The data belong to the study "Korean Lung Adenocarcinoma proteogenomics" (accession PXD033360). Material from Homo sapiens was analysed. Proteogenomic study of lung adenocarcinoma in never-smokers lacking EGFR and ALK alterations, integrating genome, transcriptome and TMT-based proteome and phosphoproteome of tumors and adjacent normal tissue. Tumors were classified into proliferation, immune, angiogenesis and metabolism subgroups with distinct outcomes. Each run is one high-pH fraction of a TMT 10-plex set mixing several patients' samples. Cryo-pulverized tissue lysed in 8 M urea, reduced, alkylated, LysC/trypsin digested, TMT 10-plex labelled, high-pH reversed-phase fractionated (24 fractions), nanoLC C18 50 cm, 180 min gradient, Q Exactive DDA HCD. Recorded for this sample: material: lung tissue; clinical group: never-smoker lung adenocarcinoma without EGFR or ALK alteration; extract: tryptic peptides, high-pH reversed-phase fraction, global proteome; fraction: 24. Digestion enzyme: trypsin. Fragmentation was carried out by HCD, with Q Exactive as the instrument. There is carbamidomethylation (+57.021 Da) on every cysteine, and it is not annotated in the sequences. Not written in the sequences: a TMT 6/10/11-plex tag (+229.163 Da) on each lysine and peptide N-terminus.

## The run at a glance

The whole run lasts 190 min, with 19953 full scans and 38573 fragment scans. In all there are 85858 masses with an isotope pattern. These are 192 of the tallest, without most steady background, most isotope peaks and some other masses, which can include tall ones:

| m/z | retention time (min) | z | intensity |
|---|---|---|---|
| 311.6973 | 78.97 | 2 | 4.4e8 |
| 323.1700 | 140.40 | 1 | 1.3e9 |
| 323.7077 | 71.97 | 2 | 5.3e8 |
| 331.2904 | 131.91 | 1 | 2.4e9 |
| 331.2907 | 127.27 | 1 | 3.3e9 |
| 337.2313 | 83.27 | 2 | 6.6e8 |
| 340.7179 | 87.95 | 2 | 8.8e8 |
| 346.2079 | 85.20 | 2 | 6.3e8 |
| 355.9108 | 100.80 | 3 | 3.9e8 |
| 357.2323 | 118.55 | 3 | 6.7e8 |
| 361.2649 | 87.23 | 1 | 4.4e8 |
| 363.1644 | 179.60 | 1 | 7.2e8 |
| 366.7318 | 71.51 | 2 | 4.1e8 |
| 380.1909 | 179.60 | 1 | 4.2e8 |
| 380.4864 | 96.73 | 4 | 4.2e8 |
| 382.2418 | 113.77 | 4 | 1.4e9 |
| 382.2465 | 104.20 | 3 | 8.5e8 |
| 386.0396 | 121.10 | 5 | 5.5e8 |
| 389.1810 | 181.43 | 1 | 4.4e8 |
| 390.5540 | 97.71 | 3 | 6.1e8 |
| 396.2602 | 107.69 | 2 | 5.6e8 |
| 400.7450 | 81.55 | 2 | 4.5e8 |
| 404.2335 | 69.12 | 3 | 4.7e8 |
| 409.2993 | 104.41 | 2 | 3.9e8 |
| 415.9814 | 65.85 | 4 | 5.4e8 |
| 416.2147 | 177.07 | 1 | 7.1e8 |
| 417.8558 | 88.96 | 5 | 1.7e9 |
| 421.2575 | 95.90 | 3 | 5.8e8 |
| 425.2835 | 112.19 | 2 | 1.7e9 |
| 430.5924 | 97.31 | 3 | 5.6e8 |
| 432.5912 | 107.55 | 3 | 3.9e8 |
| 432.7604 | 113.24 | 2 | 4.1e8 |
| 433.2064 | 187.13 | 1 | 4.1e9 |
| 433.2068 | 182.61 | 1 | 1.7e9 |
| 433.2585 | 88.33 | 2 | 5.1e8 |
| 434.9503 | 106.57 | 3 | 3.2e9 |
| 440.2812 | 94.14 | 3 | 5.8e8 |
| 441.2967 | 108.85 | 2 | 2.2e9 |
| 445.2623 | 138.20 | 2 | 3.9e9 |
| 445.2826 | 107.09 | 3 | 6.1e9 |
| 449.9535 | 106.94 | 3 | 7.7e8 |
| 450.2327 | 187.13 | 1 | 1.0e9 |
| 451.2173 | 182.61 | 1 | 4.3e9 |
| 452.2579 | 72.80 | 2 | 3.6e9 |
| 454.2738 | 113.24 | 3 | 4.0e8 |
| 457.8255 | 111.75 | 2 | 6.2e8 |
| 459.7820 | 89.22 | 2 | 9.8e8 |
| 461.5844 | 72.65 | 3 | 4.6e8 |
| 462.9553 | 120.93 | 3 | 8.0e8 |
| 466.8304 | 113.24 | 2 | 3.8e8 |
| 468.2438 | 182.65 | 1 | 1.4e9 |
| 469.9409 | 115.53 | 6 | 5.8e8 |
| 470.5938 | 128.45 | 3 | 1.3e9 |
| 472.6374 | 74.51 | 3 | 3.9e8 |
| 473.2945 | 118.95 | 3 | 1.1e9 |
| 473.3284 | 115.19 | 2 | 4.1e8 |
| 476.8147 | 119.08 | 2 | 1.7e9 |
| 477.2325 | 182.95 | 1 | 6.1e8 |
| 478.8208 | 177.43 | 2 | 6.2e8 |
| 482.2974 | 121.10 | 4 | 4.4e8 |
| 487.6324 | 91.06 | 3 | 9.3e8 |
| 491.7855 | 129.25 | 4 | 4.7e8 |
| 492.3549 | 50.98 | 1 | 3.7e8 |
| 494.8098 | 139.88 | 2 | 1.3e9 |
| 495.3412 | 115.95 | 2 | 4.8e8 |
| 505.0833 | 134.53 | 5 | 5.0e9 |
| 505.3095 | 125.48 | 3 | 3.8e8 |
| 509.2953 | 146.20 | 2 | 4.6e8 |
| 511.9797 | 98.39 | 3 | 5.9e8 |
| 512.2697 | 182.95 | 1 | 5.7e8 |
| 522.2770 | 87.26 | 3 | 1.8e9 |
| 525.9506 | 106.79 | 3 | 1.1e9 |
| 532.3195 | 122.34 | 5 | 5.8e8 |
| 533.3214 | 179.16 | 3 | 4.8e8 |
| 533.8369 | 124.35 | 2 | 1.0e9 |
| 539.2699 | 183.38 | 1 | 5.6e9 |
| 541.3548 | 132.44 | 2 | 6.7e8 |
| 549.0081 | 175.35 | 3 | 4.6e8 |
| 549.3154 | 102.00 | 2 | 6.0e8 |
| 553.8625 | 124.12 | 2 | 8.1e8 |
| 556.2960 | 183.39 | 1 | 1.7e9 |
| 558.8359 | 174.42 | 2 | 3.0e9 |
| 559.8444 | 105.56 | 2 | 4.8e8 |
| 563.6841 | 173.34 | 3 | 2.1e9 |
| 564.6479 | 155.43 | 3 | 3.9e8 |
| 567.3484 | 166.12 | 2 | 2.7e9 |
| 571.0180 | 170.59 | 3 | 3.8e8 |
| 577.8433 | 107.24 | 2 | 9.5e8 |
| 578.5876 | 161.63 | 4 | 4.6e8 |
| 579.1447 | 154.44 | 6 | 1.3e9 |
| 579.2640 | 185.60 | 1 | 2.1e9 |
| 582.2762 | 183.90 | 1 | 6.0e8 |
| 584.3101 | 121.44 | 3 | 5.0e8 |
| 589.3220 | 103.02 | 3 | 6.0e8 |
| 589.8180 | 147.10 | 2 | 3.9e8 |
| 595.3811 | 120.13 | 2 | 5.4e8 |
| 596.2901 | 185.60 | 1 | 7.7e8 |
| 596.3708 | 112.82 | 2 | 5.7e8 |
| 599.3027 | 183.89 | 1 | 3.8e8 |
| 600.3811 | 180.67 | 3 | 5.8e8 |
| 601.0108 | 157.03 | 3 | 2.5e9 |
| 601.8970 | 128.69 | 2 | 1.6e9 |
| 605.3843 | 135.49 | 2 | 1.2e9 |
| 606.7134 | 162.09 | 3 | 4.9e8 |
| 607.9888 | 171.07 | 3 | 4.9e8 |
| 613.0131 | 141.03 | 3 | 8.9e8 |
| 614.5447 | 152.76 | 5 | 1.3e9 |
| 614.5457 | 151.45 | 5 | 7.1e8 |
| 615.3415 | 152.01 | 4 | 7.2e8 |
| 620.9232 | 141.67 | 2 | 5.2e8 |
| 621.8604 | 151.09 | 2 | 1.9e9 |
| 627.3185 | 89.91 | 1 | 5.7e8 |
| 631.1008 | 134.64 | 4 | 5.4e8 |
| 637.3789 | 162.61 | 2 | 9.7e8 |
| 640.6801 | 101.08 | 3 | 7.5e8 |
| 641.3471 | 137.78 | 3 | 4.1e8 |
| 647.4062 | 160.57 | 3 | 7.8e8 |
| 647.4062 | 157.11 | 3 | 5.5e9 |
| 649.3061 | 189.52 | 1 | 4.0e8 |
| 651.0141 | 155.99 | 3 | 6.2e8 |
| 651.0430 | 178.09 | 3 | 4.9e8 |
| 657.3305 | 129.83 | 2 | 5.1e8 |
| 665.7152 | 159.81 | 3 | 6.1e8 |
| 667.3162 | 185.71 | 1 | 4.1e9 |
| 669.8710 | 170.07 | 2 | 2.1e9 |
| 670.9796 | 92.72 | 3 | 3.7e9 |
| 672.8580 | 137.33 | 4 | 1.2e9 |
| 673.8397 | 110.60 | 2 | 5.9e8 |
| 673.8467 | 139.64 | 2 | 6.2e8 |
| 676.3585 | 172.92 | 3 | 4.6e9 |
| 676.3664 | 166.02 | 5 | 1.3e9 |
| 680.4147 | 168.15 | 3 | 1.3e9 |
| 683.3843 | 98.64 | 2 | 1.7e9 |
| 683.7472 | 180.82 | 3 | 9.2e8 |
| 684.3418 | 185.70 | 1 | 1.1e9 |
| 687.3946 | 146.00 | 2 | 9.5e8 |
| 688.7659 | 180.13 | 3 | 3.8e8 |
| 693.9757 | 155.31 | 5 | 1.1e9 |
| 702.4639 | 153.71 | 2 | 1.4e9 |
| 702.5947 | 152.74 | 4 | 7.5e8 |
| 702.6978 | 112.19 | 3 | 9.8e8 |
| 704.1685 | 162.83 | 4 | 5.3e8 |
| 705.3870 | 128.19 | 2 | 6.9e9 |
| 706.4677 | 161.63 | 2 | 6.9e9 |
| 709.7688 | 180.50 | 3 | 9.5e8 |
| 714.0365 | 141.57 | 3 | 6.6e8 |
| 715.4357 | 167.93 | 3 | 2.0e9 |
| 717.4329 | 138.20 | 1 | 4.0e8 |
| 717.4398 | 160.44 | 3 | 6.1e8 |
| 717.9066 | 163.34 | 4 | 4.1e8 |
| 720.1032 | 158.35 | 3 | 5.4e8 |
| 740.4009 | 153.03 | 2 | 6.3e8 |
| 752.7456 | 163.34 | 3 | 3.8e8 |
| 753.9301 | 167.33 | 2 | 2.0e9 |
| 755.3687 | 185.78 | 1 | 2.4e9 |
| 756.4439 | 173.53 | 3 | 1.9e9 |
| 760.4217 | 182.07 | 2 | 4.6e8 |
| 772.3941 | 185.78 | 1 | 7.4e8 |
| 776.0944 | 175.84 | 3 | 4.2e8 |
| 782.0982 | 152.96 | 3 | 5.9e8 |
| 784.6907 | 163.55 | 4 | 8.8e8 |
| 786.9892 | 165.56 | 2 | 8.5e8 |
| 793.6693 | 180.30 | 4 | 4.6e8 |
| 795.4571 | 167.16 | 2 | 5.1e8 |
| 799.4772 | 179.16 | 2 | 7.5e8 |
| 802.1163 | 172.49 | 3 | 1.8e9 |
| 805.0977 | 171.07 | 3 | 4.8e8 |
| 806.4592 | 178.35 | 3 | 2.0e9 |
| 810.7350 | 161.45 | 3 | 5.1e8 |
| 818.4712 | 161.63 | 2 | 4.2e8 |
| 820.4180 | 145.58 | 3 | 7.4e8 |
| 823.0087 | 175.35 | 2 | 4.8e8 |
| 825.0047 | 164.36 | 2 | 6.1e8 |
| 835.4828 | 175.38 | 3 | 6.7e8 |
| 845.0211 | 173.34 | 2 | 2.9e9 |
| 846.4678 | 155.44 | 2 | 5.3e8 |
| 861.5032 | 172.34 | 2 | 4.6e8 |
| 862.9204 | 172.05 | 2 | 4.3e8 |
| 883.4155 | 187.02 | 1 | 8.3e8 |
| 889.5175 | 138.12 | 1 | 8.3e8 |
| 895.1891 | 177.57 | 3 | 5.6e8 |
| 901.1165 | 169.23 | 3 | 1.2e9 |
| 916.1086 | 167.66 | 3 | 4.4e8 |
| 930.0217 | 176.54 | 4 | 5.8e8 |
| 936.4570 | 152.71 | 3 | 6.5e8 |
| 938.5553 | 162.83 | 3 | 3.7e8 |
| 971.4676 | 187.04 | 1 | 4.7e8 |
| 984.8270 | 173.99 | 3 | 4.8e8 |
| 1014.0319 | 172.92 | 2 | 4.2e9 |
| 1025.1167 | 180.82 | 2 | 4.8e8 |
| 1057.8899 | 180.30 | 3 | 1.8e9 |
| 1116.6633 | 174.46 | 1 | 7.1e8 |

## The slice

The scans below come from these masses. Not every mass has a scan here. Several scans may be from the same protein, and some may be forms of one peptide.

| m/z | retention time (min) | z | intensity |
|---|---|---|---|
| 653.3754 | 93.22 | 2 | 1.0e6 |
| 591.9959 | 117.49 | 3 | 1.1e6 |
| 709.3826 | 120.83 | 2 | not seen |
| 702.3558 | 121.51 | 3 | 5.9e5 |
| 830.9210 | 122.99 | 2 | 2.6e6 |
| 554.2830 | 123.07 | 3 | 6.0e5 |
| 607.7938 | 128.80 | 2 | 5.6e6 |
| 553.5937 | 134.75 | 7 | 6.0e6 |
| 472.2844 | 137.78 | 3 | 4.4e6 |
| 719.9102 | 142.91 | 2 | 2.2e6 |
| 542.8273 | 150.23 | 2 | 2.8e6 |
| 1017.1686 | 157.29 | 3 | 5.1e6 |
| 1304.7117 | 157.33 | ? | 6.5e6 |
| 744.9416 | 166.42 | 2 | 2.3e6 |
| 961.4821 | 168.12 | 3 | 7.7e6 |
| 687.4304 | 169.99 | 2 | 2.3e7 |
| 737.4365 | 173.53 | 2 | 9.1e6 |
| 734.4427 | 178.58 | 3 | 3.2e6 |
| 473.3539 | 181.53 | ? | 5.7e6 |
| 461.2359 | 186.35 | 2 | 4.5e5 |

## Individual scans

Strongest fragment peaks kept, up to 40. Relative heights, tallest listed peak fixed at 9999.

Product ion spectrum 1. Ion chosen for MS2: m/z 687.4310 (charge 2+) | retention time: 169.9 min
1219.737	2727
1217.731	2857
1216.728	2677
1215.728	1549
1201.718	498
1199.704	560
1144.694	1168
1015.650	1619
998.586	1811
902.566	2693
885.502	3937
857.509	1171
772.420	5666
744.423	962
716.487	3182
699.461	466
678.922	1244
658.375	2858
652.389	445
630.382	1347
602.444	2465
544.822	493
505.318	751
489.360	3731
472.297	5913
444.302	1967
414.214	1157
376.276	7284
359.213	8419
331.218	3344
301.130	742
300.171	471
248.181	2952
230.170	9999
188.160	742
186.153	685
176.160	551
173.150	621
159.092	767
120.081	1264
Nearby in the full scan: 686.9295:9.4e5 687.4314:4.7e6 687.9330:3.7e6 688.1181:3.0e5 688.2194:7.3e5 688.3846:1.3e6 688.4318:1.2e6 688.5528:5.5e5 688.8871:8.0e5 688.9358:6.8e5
Sequences that fit:
1. ELWNLLK [confident, 99%]
Protein: Inhibitor of nuclear factor kappa-B kinase subunit beta (IKBKB, O14920)
Fragment assignments: y1 = 376.276, y2 = 489.360, y3 = 602.444, y4 = 716.487, y5 = 902.566, y6 = 1015.650, b1 = 359.213, b2 = 472.297, b3 = 658.375, b4 = 772.420, b5 = 885.502, b6 = 998.586, y4-NH3 = 699.461, a1 = 331.218, a2 = 444.302, a3 = 630.382, a4 = 744.423, a5 = 857.509, precursor-NH3²⁺ = 678.922, int. LW = 300.171, int. WN = 301.130, int. LWN = 414.214, imm W = 159.092, cleaved tag = 230.170

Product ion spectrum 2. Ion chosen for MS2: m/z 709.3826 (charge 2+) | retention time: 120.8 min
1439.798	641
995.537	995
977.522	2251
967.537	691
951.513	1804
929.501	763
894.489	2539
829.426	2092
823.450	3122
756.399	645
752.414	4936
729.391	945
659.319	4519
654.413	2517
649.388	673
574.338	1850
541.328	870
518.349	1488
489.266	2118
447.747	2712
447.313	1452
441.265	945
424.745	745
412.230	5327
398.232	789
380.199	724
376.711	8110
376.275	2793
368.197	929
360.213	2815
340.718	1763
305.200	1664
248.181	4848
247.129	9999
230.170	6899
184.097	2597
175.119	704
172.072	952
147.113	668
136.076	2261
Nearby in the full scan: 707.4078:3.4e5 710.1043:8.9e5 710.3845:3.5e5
Sequences that fit: unknown

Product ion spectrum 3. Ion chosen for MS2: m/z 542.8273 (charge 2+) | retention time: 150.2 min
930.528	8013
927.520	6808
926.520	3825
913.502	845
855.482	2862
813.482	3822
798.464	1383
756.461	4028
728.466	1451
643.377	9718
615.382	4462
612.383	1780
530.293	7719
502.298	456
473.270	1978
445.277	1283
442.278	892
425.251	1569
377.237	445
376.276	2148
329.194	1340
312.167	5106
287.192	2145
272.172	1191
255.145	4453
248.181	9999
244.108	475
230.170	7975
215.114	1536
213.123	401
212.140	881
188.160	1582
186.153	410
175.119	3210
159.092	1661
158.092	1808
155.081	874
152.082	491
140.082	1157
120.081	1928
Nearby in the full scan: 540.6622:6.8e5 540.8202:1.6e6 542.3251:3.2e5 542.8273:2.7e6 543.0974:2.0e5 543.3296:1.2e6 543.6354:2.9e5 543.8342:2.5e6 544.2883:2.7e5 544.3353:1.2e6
Sequences that fit:
1. GWGLLGPR [confident, 99%]
Protein: ATP-dependent RNA helicase DHX30 (DHX30, Q7L2E3)
Fragment assignments: y1 = 175.119, y2 = 272.172, y3 = 329.194, y4 = 442.278, y6 = 612.383, y7 = 798.464, b1 = 287.192, b2 = 473.270, b3 = 530.293, b4 = 643.377, b5 = 756.461, b6 = 813.482, y1-NH3 = 158.092, y2-NH3 = 255.145, y3-NH3 = 312.167, y4-NH3 = 425.251, a2 = 445.277, a3 = 502.298, a4 = 615.382, a5 = 728.466, int. GP = 155.081, int. WG = 244.108, imm W = 159.092, cleaved tag = 230.170

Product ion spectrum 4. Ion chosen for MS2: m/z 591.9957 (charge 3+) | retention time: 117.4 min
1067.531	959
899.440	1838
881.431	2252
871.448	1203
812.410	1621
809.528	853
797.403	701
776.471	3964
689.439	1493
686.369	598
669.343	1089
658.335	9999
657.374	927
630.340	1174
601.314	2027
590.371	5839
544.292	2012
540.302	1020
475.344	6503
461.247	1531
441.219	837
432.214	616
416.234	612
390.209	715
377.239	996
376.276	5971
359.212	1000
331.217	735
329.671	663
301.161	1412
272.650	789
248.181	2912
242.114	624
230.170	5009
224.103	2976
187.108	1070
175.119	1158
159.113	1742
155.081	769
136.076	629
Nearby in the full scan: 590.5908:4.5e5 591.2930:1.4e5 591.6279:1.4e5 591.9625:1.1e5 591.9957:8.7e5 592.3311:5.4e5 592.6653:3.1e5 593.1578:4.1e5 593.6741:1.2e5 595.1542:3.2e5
Sequences that fit:
1. EGQGGPGSVSVDVK [confident, 99%]
Protein: Synemin (SYNM, O15061)
Fragment assignments: y1 = 376.276, y2 = 475.344, y3 = 590.371, y4 = 689.439, y5 = 776.471, b1 = 359.212, b2 = 416.234, b3 = 544.292, b4 = 601.314, b5 = 658.335, b7 = 812.410, b8 = 899.440, b8-H2O = 881.431, b10-H2O = 1067.531, a1 = 331.217, a5 = 630.340, a8 = 871.448, int. GP = 155.081, int. SV-CO = 159.113, int. SV = 187.108, int. PGS-H2O = 224.103, int. PGS = 242.114, cleaved tag = 230.170

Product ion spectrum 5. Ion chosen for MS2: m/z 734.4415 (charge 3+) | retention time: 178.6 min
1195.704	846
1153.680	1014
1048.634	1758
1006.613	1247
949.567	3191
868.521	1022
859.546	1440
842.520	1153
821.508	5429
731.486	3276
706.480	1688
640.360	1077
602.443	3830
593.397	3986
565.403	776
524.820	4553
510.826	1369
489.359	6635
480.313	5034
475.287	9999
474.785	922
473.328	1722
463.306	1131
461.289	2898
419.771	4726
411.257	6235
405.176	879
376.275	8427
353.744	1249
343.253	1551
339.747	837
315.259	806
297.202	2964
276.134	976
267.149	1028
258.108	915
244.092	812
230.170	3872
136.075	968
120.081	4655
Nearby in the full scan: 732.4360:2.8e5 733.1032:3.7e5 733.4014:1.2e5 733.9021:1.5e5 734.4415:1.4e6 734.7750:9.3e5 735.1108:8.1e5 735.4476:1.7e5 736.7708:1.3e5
Sequences that fit:
1. LHLLDQVFFQELLK [confident, 99%]
Protein: FYVE, RhoGEF and PH domain-containing protein 2 (FGD2, Q7Z6J4)
Fragment assignments: y1 = 376.275, y2 = 489.359, y3 = 602.443, y4 = 731.486, y5 = 859.546, y6 = 1006.613, y7 = 1153.680, b1 = 343.253, b2 = 480.313, b3 = 593.397, b3²⁺ = 297.202, b4 = 706.480, b4²⁺ = 353.744, b5 = 821.508, b5²⁺ = 411.257, b6 = 949.567, b6²⁺ = 475.287, b7 = 1048.634, b7²⁺ = 524.820, b8 = 1195.704, y5-NH3 = 842.520, a1 = 315.259, a3 = 565.403, int. DQ = 244.092, int. QE = 258.108, int. FQ = 276.134, int. FQE = 405.176, imm F = 120.081, cleaved tag = 230.170

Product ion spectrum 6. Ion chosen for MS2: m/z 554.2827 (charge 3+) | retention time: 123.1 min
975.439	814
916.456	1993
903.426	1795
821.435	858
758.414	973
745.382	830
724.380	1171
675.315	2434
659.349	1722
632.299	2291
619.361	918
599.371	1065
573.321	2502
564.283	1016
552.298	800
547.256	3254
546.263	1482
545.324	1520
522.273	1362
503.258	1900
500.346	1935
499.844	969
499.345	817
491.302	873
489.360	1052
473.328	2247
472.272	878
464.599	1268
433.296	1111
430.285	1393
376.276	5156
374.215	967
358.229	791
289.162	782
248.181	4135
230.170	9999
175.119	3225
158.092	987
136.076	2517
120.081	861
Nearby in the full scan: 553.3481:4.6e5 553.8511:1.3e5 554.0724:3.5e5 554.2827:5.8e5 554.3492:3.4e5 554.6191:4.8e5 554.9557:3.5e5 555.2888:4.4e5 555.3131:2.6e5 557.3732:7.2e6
Sequences that fit:
1. QGGTLDDLEEQAR [confident, 99%]
Protein: Inhibitor of nuclear factor kappa-B kinase subunit beta (IKBKB, O14920)
Fragment assignments: y1 = 175.119, y3 = 374.215, y4 = 503.258, y5 = 632.299, y6 = 745.382, y8 = 975.439, b1 = 358.229, b3 = 472.272, b4 = 573.321, b7 = 916.456, y1-NH3 = 158.092, a4 = 545.324, cleaved tag = 230.170

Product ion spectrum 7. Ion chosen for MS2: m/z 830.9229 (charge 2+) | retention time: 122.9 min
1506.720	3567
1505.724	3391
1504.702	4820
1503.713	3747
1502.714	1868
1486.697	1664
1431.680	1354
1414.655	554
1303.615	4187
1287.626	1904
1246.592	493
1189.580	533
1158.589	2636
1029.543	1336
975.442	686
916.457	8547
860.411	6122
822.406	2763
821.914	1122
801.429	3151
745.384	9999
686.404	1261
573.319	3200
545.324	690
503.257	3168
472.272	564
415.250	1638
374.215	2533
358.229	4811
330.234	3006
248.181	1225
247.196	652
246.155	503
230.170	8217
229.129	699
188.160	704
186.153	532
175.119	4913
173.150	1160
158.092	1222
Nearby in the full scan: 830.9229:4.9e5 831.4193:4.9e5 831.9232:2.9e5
The same neutral mass as scan 6, in a different charge state and at about the same time. Shared peaks include scan 6's b3, b4, b7, y1, y3, y4, y6 and y8.
Sequences that fit:
1. QGGTLDDLEEQAR [confident, 99%]
Protein: Inhibitor of nuclear factor kappa-B kinase subunit beta (IKBKB, O14920)
Fragment assignments: y1 = 175.119, y2 = 246.155, y3 = 374.215, y4 = 503.257, y6 = 745.384, y7 = 860.411, y8 = 975.442, y10 = 1189.580, y11 = 1246.592, y12 = 1303.615, b1 = 358.229, b2 = 415.250, b3 = 472.272, b4 = 573.319, b5 = 686.404, b6 = 801.429, b7 = 916.457, b8 = 1029.543, b9 = 1158.589, b10 = 1287.626, y1-NH3 = 158.092, y2-NH3 = 229.129, a1 = 330.234, a4 = 545.324, precursor-H2O²⁺ = 821.914, precursor-NH3²⁺ = 822.406, cleaved tag = 230.170

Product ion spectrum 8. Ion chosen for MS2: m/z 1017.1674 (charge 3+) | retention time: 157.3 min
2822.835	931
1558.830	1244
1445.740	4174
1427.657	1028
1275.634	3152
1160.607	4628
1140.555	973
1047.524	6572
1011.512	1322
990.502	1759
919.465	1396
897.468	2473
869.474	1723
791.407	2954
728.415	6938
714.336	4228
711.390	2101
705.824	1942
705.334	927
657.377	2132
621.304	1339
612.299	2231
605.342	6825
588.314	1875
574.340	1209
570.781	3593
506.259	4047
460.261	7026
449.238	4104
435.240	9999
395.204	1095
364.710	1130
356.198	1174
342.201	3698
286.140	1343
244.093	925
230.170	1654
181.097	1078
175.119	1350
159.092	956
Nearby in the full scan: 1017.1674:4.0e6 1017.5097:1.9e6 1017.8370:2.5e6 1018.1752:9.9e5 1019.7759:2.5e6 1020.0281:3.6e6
Sequences that fit:
1. TEPM[+15.9949]AWNETADLGLDIGAQGEPLGYR [fairly confident, 90%]
Protein: Catenin beta-1 (CTNNB1, P35222)
Fragment assignments: y1 = 175.119, y3 = 395.204, y5 = 605.342, y7 = 791.407, y8 = 919.465, y9 = 990.502, y10 = 1047.524, y11 = 1160.607, y12 = 1275.634, y14 = 1445.740, y15 = 1558.830, b2 = 460.261, y5-NH3 = 588.314, b5-CH4SO = 711.390, b6-CH4SO = 897.468, b7-CH4SO = 1011.512, b8-CH4SO = 1140.555, b11-CH4SO = 1427.657, int. NE = 244.093, int. DLG = 286.140, int. LDI = 342.201, imm W = 159.092, cleaved tag = 230.170

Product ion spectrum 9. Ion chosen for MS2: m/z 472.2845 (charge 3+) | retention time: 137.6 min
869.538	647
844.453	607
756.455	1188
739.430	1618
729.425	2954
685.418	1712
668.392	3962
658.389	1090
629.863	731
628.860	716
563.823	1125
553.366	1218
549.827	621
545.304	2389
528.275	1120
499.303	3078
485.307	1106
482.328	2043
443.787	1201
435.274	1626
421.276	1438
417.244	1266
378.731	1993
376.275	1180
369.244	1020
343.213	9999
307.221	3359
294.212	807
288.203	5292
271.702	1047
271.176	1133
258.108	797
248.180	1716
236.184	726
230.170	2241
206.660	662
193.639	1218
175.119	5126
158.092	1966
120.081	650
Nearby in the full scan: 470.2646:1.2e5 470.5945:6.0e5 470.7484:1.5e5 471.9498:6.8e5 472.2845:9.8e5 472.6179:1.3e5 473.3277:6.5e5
Sequences that fit:
1. REALGLEQLR isolated at M+1 [leaning, 80%]
2. REALGLQELR isolated at M+1 [doubtful, 20%]
Protein: Synemin (SYNM, O15061), if the peptide is right
Fragment assignments, assuming the first: y1 = 175.119, y2 = 288.203, y4 = 545.304, y5 = 658.389, b1²⁺ = 193.639, b5 = 756.455, b5²⁺ = 378.731, b6 = 869.538, b6²⁺ = 435.274, b8²⁺ = 563.823, y1-NH3 = 158.092, y2-NH3 = 271.176, y4-NH3 = 528.275, b5-NH3 = 739.430, cleaved tag = 230.170

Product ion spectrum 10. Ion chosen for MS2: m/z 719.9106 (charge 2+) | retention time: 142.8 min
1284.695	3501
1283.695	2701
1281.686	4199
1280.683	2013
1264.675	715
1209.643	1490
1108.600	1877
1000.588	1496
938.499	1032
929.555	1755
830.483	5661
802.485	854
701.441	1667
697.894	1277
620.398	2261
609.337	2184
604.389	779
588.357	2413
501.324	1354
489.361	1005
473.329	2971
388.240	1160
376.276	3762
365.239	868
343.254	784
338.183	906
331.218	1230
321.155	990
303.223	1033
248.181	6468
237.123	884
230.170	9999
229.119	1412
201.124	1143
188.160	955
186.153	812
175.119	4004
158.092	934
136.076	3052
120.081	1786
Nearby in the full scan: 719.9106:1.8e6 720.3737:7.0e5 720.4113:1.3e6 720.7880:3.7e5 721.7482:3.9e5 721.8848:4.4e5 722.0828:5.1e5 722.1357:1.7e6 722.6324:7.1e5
Sequences that fit:
1. TGLSLEVATYR [confident, 99%]
Protein: Synemin (SYNM, O15061)
Fragment assignments: y1 = 175.119, y2 = 338.183, y5 = 609.337, y8 = 938.499, y10 = 1108.600, b1 = 331.218, b2 = 388.240, b3 = 501.324, b4 = 588.357, b5 = 701.441, b6 = 830.483, b7 = 929.555, b8 = 1000.588, y1-NH3 = 158.092, y2-NH3 = 321.155, a1 = 303.223, a3 = 473.329, a6 = 802.485, int. LS = 201.124, int. EV = 229.119, imm Y = 136.076, cleaved tag = 230.170

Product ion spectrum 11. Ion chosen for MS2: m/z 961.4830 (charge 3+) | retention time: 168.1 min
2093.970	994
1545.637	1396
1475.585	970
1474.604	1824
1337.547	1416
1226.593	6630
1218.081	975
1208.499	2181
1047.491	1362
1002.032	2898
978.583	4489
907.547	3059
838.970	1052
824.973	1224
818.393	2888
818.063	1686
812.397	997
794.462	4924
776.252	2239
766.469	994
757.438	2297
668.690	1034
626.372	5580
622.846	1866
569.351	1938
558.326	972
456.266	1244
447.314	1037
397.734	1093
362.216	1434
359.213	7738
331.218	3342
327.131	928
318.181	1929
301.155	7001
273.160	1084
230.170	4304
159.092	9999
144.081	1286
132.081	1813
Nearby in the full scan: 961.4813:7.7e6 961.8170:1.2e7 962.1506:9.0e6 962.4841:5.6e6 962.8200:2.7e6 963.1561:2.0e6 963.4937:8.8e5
Sequences that fit:
1. EPLGPALAHELRYPGGDCSSDIWI [confident, 99%]
Protein: Methanethiol oxidase (SELENBP1, Q13228)
Fragment assignments: y2 = 318.181, b1 = 359.213, b2 = 456.266, b3 = 569.351, b4 = 626.372, b6 = 794.462, b7 = 907.547, b8 = 978.583, b9²⁺ = 558.326, b10²⁺ = 622.846, b12²⁺ = 757.438, b13²⁺ = 838.970, b17²⁺ = 1002.032, b21²⁺ = 1226.593, b21-NH3²⁺ = 1218.081, a1 = 331.218, a6 = 766.469, int. PGGD = 327.131, imm W = 159.092, cleaved tag = 230.170

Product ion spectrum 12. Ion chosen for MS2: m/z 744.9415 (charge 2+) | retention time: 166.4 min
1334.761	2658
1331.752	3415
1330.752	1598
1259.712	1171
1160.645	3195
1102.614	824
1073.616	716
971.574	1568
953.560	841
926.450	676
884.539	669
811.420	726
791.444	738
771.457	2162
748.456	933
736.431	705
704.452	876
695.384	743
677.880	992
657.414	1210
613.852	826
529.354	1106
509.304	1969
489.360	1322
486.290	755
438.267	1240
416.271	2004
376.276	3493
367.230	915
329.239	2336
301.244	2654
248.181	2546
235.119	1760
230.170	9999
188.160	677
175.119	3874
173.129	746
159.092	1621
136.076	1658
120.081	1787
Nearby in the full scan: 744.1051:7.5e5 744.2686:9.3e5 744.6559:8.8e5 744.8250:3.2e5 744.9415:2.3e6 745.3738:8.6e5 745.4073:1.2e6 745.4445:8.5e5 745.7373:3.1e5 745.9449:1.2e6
Sequences that fit:
1. VSLQNLSMVLR [confident, 99%]
Protein: Tetratricopeptide repeat protein 5 (TTC5, Q8N0Z6)
Fragment assignments: y1 = 175.119, y9 = 1073.616, y10 = 1160.645, b1 = 329.239, b2 = 416.271, b3 = 529.354, b4 = 657.414, b5 = 771.457, b6 = 884.539, b7 = 971.574, b8 = 1102.614, b7-H2O = 953.560, a1 = 301.244, precursor-NH3²⁺ = 736.431, cleaved tag = 230.170

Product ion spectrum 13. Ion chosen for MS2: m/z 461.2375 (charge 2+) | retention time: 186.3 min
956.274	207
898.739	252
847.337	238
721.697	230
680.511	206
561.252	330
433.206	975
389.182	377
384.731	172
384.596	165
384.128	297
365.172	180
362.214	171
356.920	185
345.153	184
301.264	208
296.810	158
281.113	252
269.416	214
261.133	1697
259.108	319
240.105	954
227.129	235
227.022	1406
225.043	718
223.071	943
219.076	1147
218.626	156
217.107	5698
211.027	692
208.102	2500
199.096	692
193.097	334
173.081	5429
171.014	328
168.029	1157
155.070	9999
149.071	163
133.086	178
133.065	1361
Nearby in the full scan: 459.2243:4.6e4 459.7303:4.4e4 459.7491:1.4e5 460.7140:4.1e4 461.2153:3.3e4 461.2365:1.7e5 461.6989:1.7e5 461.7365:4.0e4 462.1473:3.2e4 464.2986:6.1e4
Sequences that fit: unknown

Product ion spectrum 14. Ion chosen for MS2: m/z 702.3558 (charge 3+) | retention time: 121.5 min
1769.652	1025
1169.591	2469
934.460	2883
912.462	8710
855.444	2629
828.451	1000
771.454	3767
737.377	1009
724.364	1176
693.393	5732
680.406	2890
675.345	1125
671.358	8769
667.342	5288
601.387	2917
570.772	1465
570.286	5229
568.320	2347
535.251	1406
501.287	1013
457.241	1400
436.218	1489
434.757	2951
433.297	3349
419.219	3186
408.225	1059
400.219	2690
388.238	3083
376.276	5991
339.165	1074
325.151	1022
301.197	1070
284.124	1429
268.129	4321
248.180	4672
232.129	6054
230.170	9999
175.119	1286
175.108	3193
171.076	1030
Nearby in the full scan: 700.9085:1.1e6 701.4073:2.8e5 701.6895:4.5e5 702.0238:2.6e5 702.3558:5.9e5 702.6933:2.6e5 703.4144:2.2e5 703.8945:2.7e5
Sequences that fit: no peptide assigned

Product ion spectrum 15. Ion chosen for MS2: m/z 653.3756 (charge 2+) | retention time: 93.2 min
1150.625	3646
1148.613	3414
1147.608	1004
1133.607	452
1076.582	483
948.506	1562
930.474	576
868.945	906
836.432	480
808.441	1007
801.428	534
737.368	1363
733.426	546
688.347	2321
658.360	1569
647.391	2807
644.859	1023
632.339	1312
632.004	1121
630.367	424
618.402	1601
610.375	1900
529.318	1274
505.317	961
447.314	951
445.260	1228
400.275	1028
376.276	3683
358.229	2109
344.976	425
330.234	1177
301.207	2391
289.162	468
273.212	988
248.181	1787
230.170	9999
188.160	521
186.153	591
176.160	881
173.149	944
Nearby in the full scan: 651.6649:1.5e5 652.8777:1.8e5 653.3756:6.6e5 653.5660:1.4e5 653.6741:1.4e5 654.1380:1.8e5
Sequences that fit:
1. QSQDLEK [confident, 99%]
Protein: Beta-1,3-glucosyltransferase (B3GLCT, Q6Y288)
Fragment assignments: y1 = 376.276, y2 = 505.317, y3 = 618.402, y4 = 733.426, b1 = 358.229, b2 = 445.260, b4 = 688.347, b5 = 801.428, b6 = 930.474, a1 = 330.234, precursor-NH3²⁺ = 644.859, cleaved tag = 230.170

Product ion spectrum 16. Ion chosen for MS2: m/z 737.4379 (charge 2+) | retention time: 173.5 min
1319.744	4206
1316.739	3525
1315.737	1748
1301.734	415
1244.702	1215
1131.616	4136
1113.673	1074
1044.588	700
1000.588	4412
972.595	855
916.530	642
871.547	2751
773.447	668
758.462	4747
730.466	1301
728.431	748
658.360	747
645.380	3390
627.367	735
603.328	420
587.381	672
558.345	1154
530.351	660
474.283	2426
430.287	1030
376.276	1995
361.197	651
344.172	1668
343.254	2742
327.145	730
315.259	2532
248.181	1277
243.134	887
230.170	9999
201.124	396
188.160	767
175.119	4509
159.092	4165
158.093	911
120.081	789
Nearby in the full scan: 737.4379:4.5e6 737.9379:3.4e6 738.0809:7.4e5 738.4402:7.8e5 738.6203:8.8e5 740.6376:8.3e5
Sequences that fit:
1. LSQSLLELWR [confident, 99%]
Protein: ATP-dependent RNA helicase DHX30 (DHX30, Q7L2E3)
Fragment assignments: y1 = 175.119, y2 = 361.197, y3 = 474.283, y4 = 603.328, y7 = 916.530, y8 = 1044.588, y9 = 1131.616, b1 = 343.254, b2 = 430.287, b3 = 558.345, b4 = 645.380, b5 = 758.462, b6 = 871.547, b7 = 1000.588, b8 = 1113.673, y1-NH3 = 158.093, y2-NH3 = 344.172, b4-H2O = 627.367, a1 = 315.259, a3 = 530.351, a5 = 730.466, a7 = 972.595, precursor-H2O²⁺ = 728.431, int. SL = 201.124, int. LE = 243.134, imm W = 159.092, cleaved tag = 230.170

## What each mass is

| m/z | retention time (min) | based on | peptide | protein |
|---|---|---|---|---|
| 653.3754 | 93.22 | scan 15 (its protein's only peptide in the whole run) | QSQDLEK | B3GLCT (rests on one peptide) |
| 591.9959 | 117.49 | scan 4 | EGQGGPGSVSVDVK | SYNM |
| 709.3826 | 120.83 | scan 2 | not assigned | - |
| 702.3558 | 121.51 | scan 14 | not assigned | - |
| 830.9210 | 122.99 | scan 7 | QGGTLDDLEEQAR | IKBKB |
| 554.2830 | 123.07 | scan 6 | QGGTLDDLEEQAR | IKBKB |
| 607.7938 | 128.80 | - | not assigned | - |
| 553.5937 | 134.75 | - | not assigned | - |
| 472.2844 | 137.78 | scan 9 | REALGLEQLR isolated at M+1 (uncertain) | SYNM, if the peptide is right |
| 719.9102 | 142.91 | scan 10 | TGLSLEVATYR | SYNM |
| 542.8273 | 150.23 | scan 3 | GWGLLGPR | DHX30 |
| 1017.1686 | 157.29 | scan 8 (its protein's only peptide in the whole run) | TEPM[+15.9949]AWNETADLGLDIGAQGEPLGYR | CTNNB1 (rests on one peptide) |
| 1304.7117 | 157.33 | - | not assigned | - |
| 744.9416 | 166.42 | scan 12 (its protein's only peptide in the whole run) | VSLQNLSMVLR | TTC5 (rests on one peptide) |
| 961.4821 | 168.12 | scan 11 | EPLGPALAHELRYPGGDCSSDIWI | SELENBP1 |
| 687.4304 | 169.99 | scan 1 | ELWNLLK | IKBKB |
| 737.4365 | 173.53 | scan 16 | LSQSLLELWR | DHX30 |
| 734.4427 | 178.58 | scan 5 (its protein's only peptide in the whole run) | LHLLDQVFFQELLK | FGD2 (rests on one peptide) |
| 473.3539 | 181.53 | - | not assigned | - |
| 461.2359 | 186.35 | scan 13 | not assigned | - |

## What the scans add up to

- Scans 1, 6 and 7: 2 peptides of Inhibitor of nuclear factor kappa-B kinase subunit beta (IKBKB, O14920). These scans cover residues 556-568 and 653-659 of its 756 residues.
- Scans 3 and 16: 2 peptides of ATP-dependent RNA helicase DHX30 (DHX30, Q7L2E3). These scans cover residues 123-130 and 413-422 of its 1194 residues.
- Scans 4 and 10: 2 peptides of Synemin (SYNM, O15061). These scans cover residues 302-312 and 974-987 of its 1565 residues. Scan 9 may belong here too.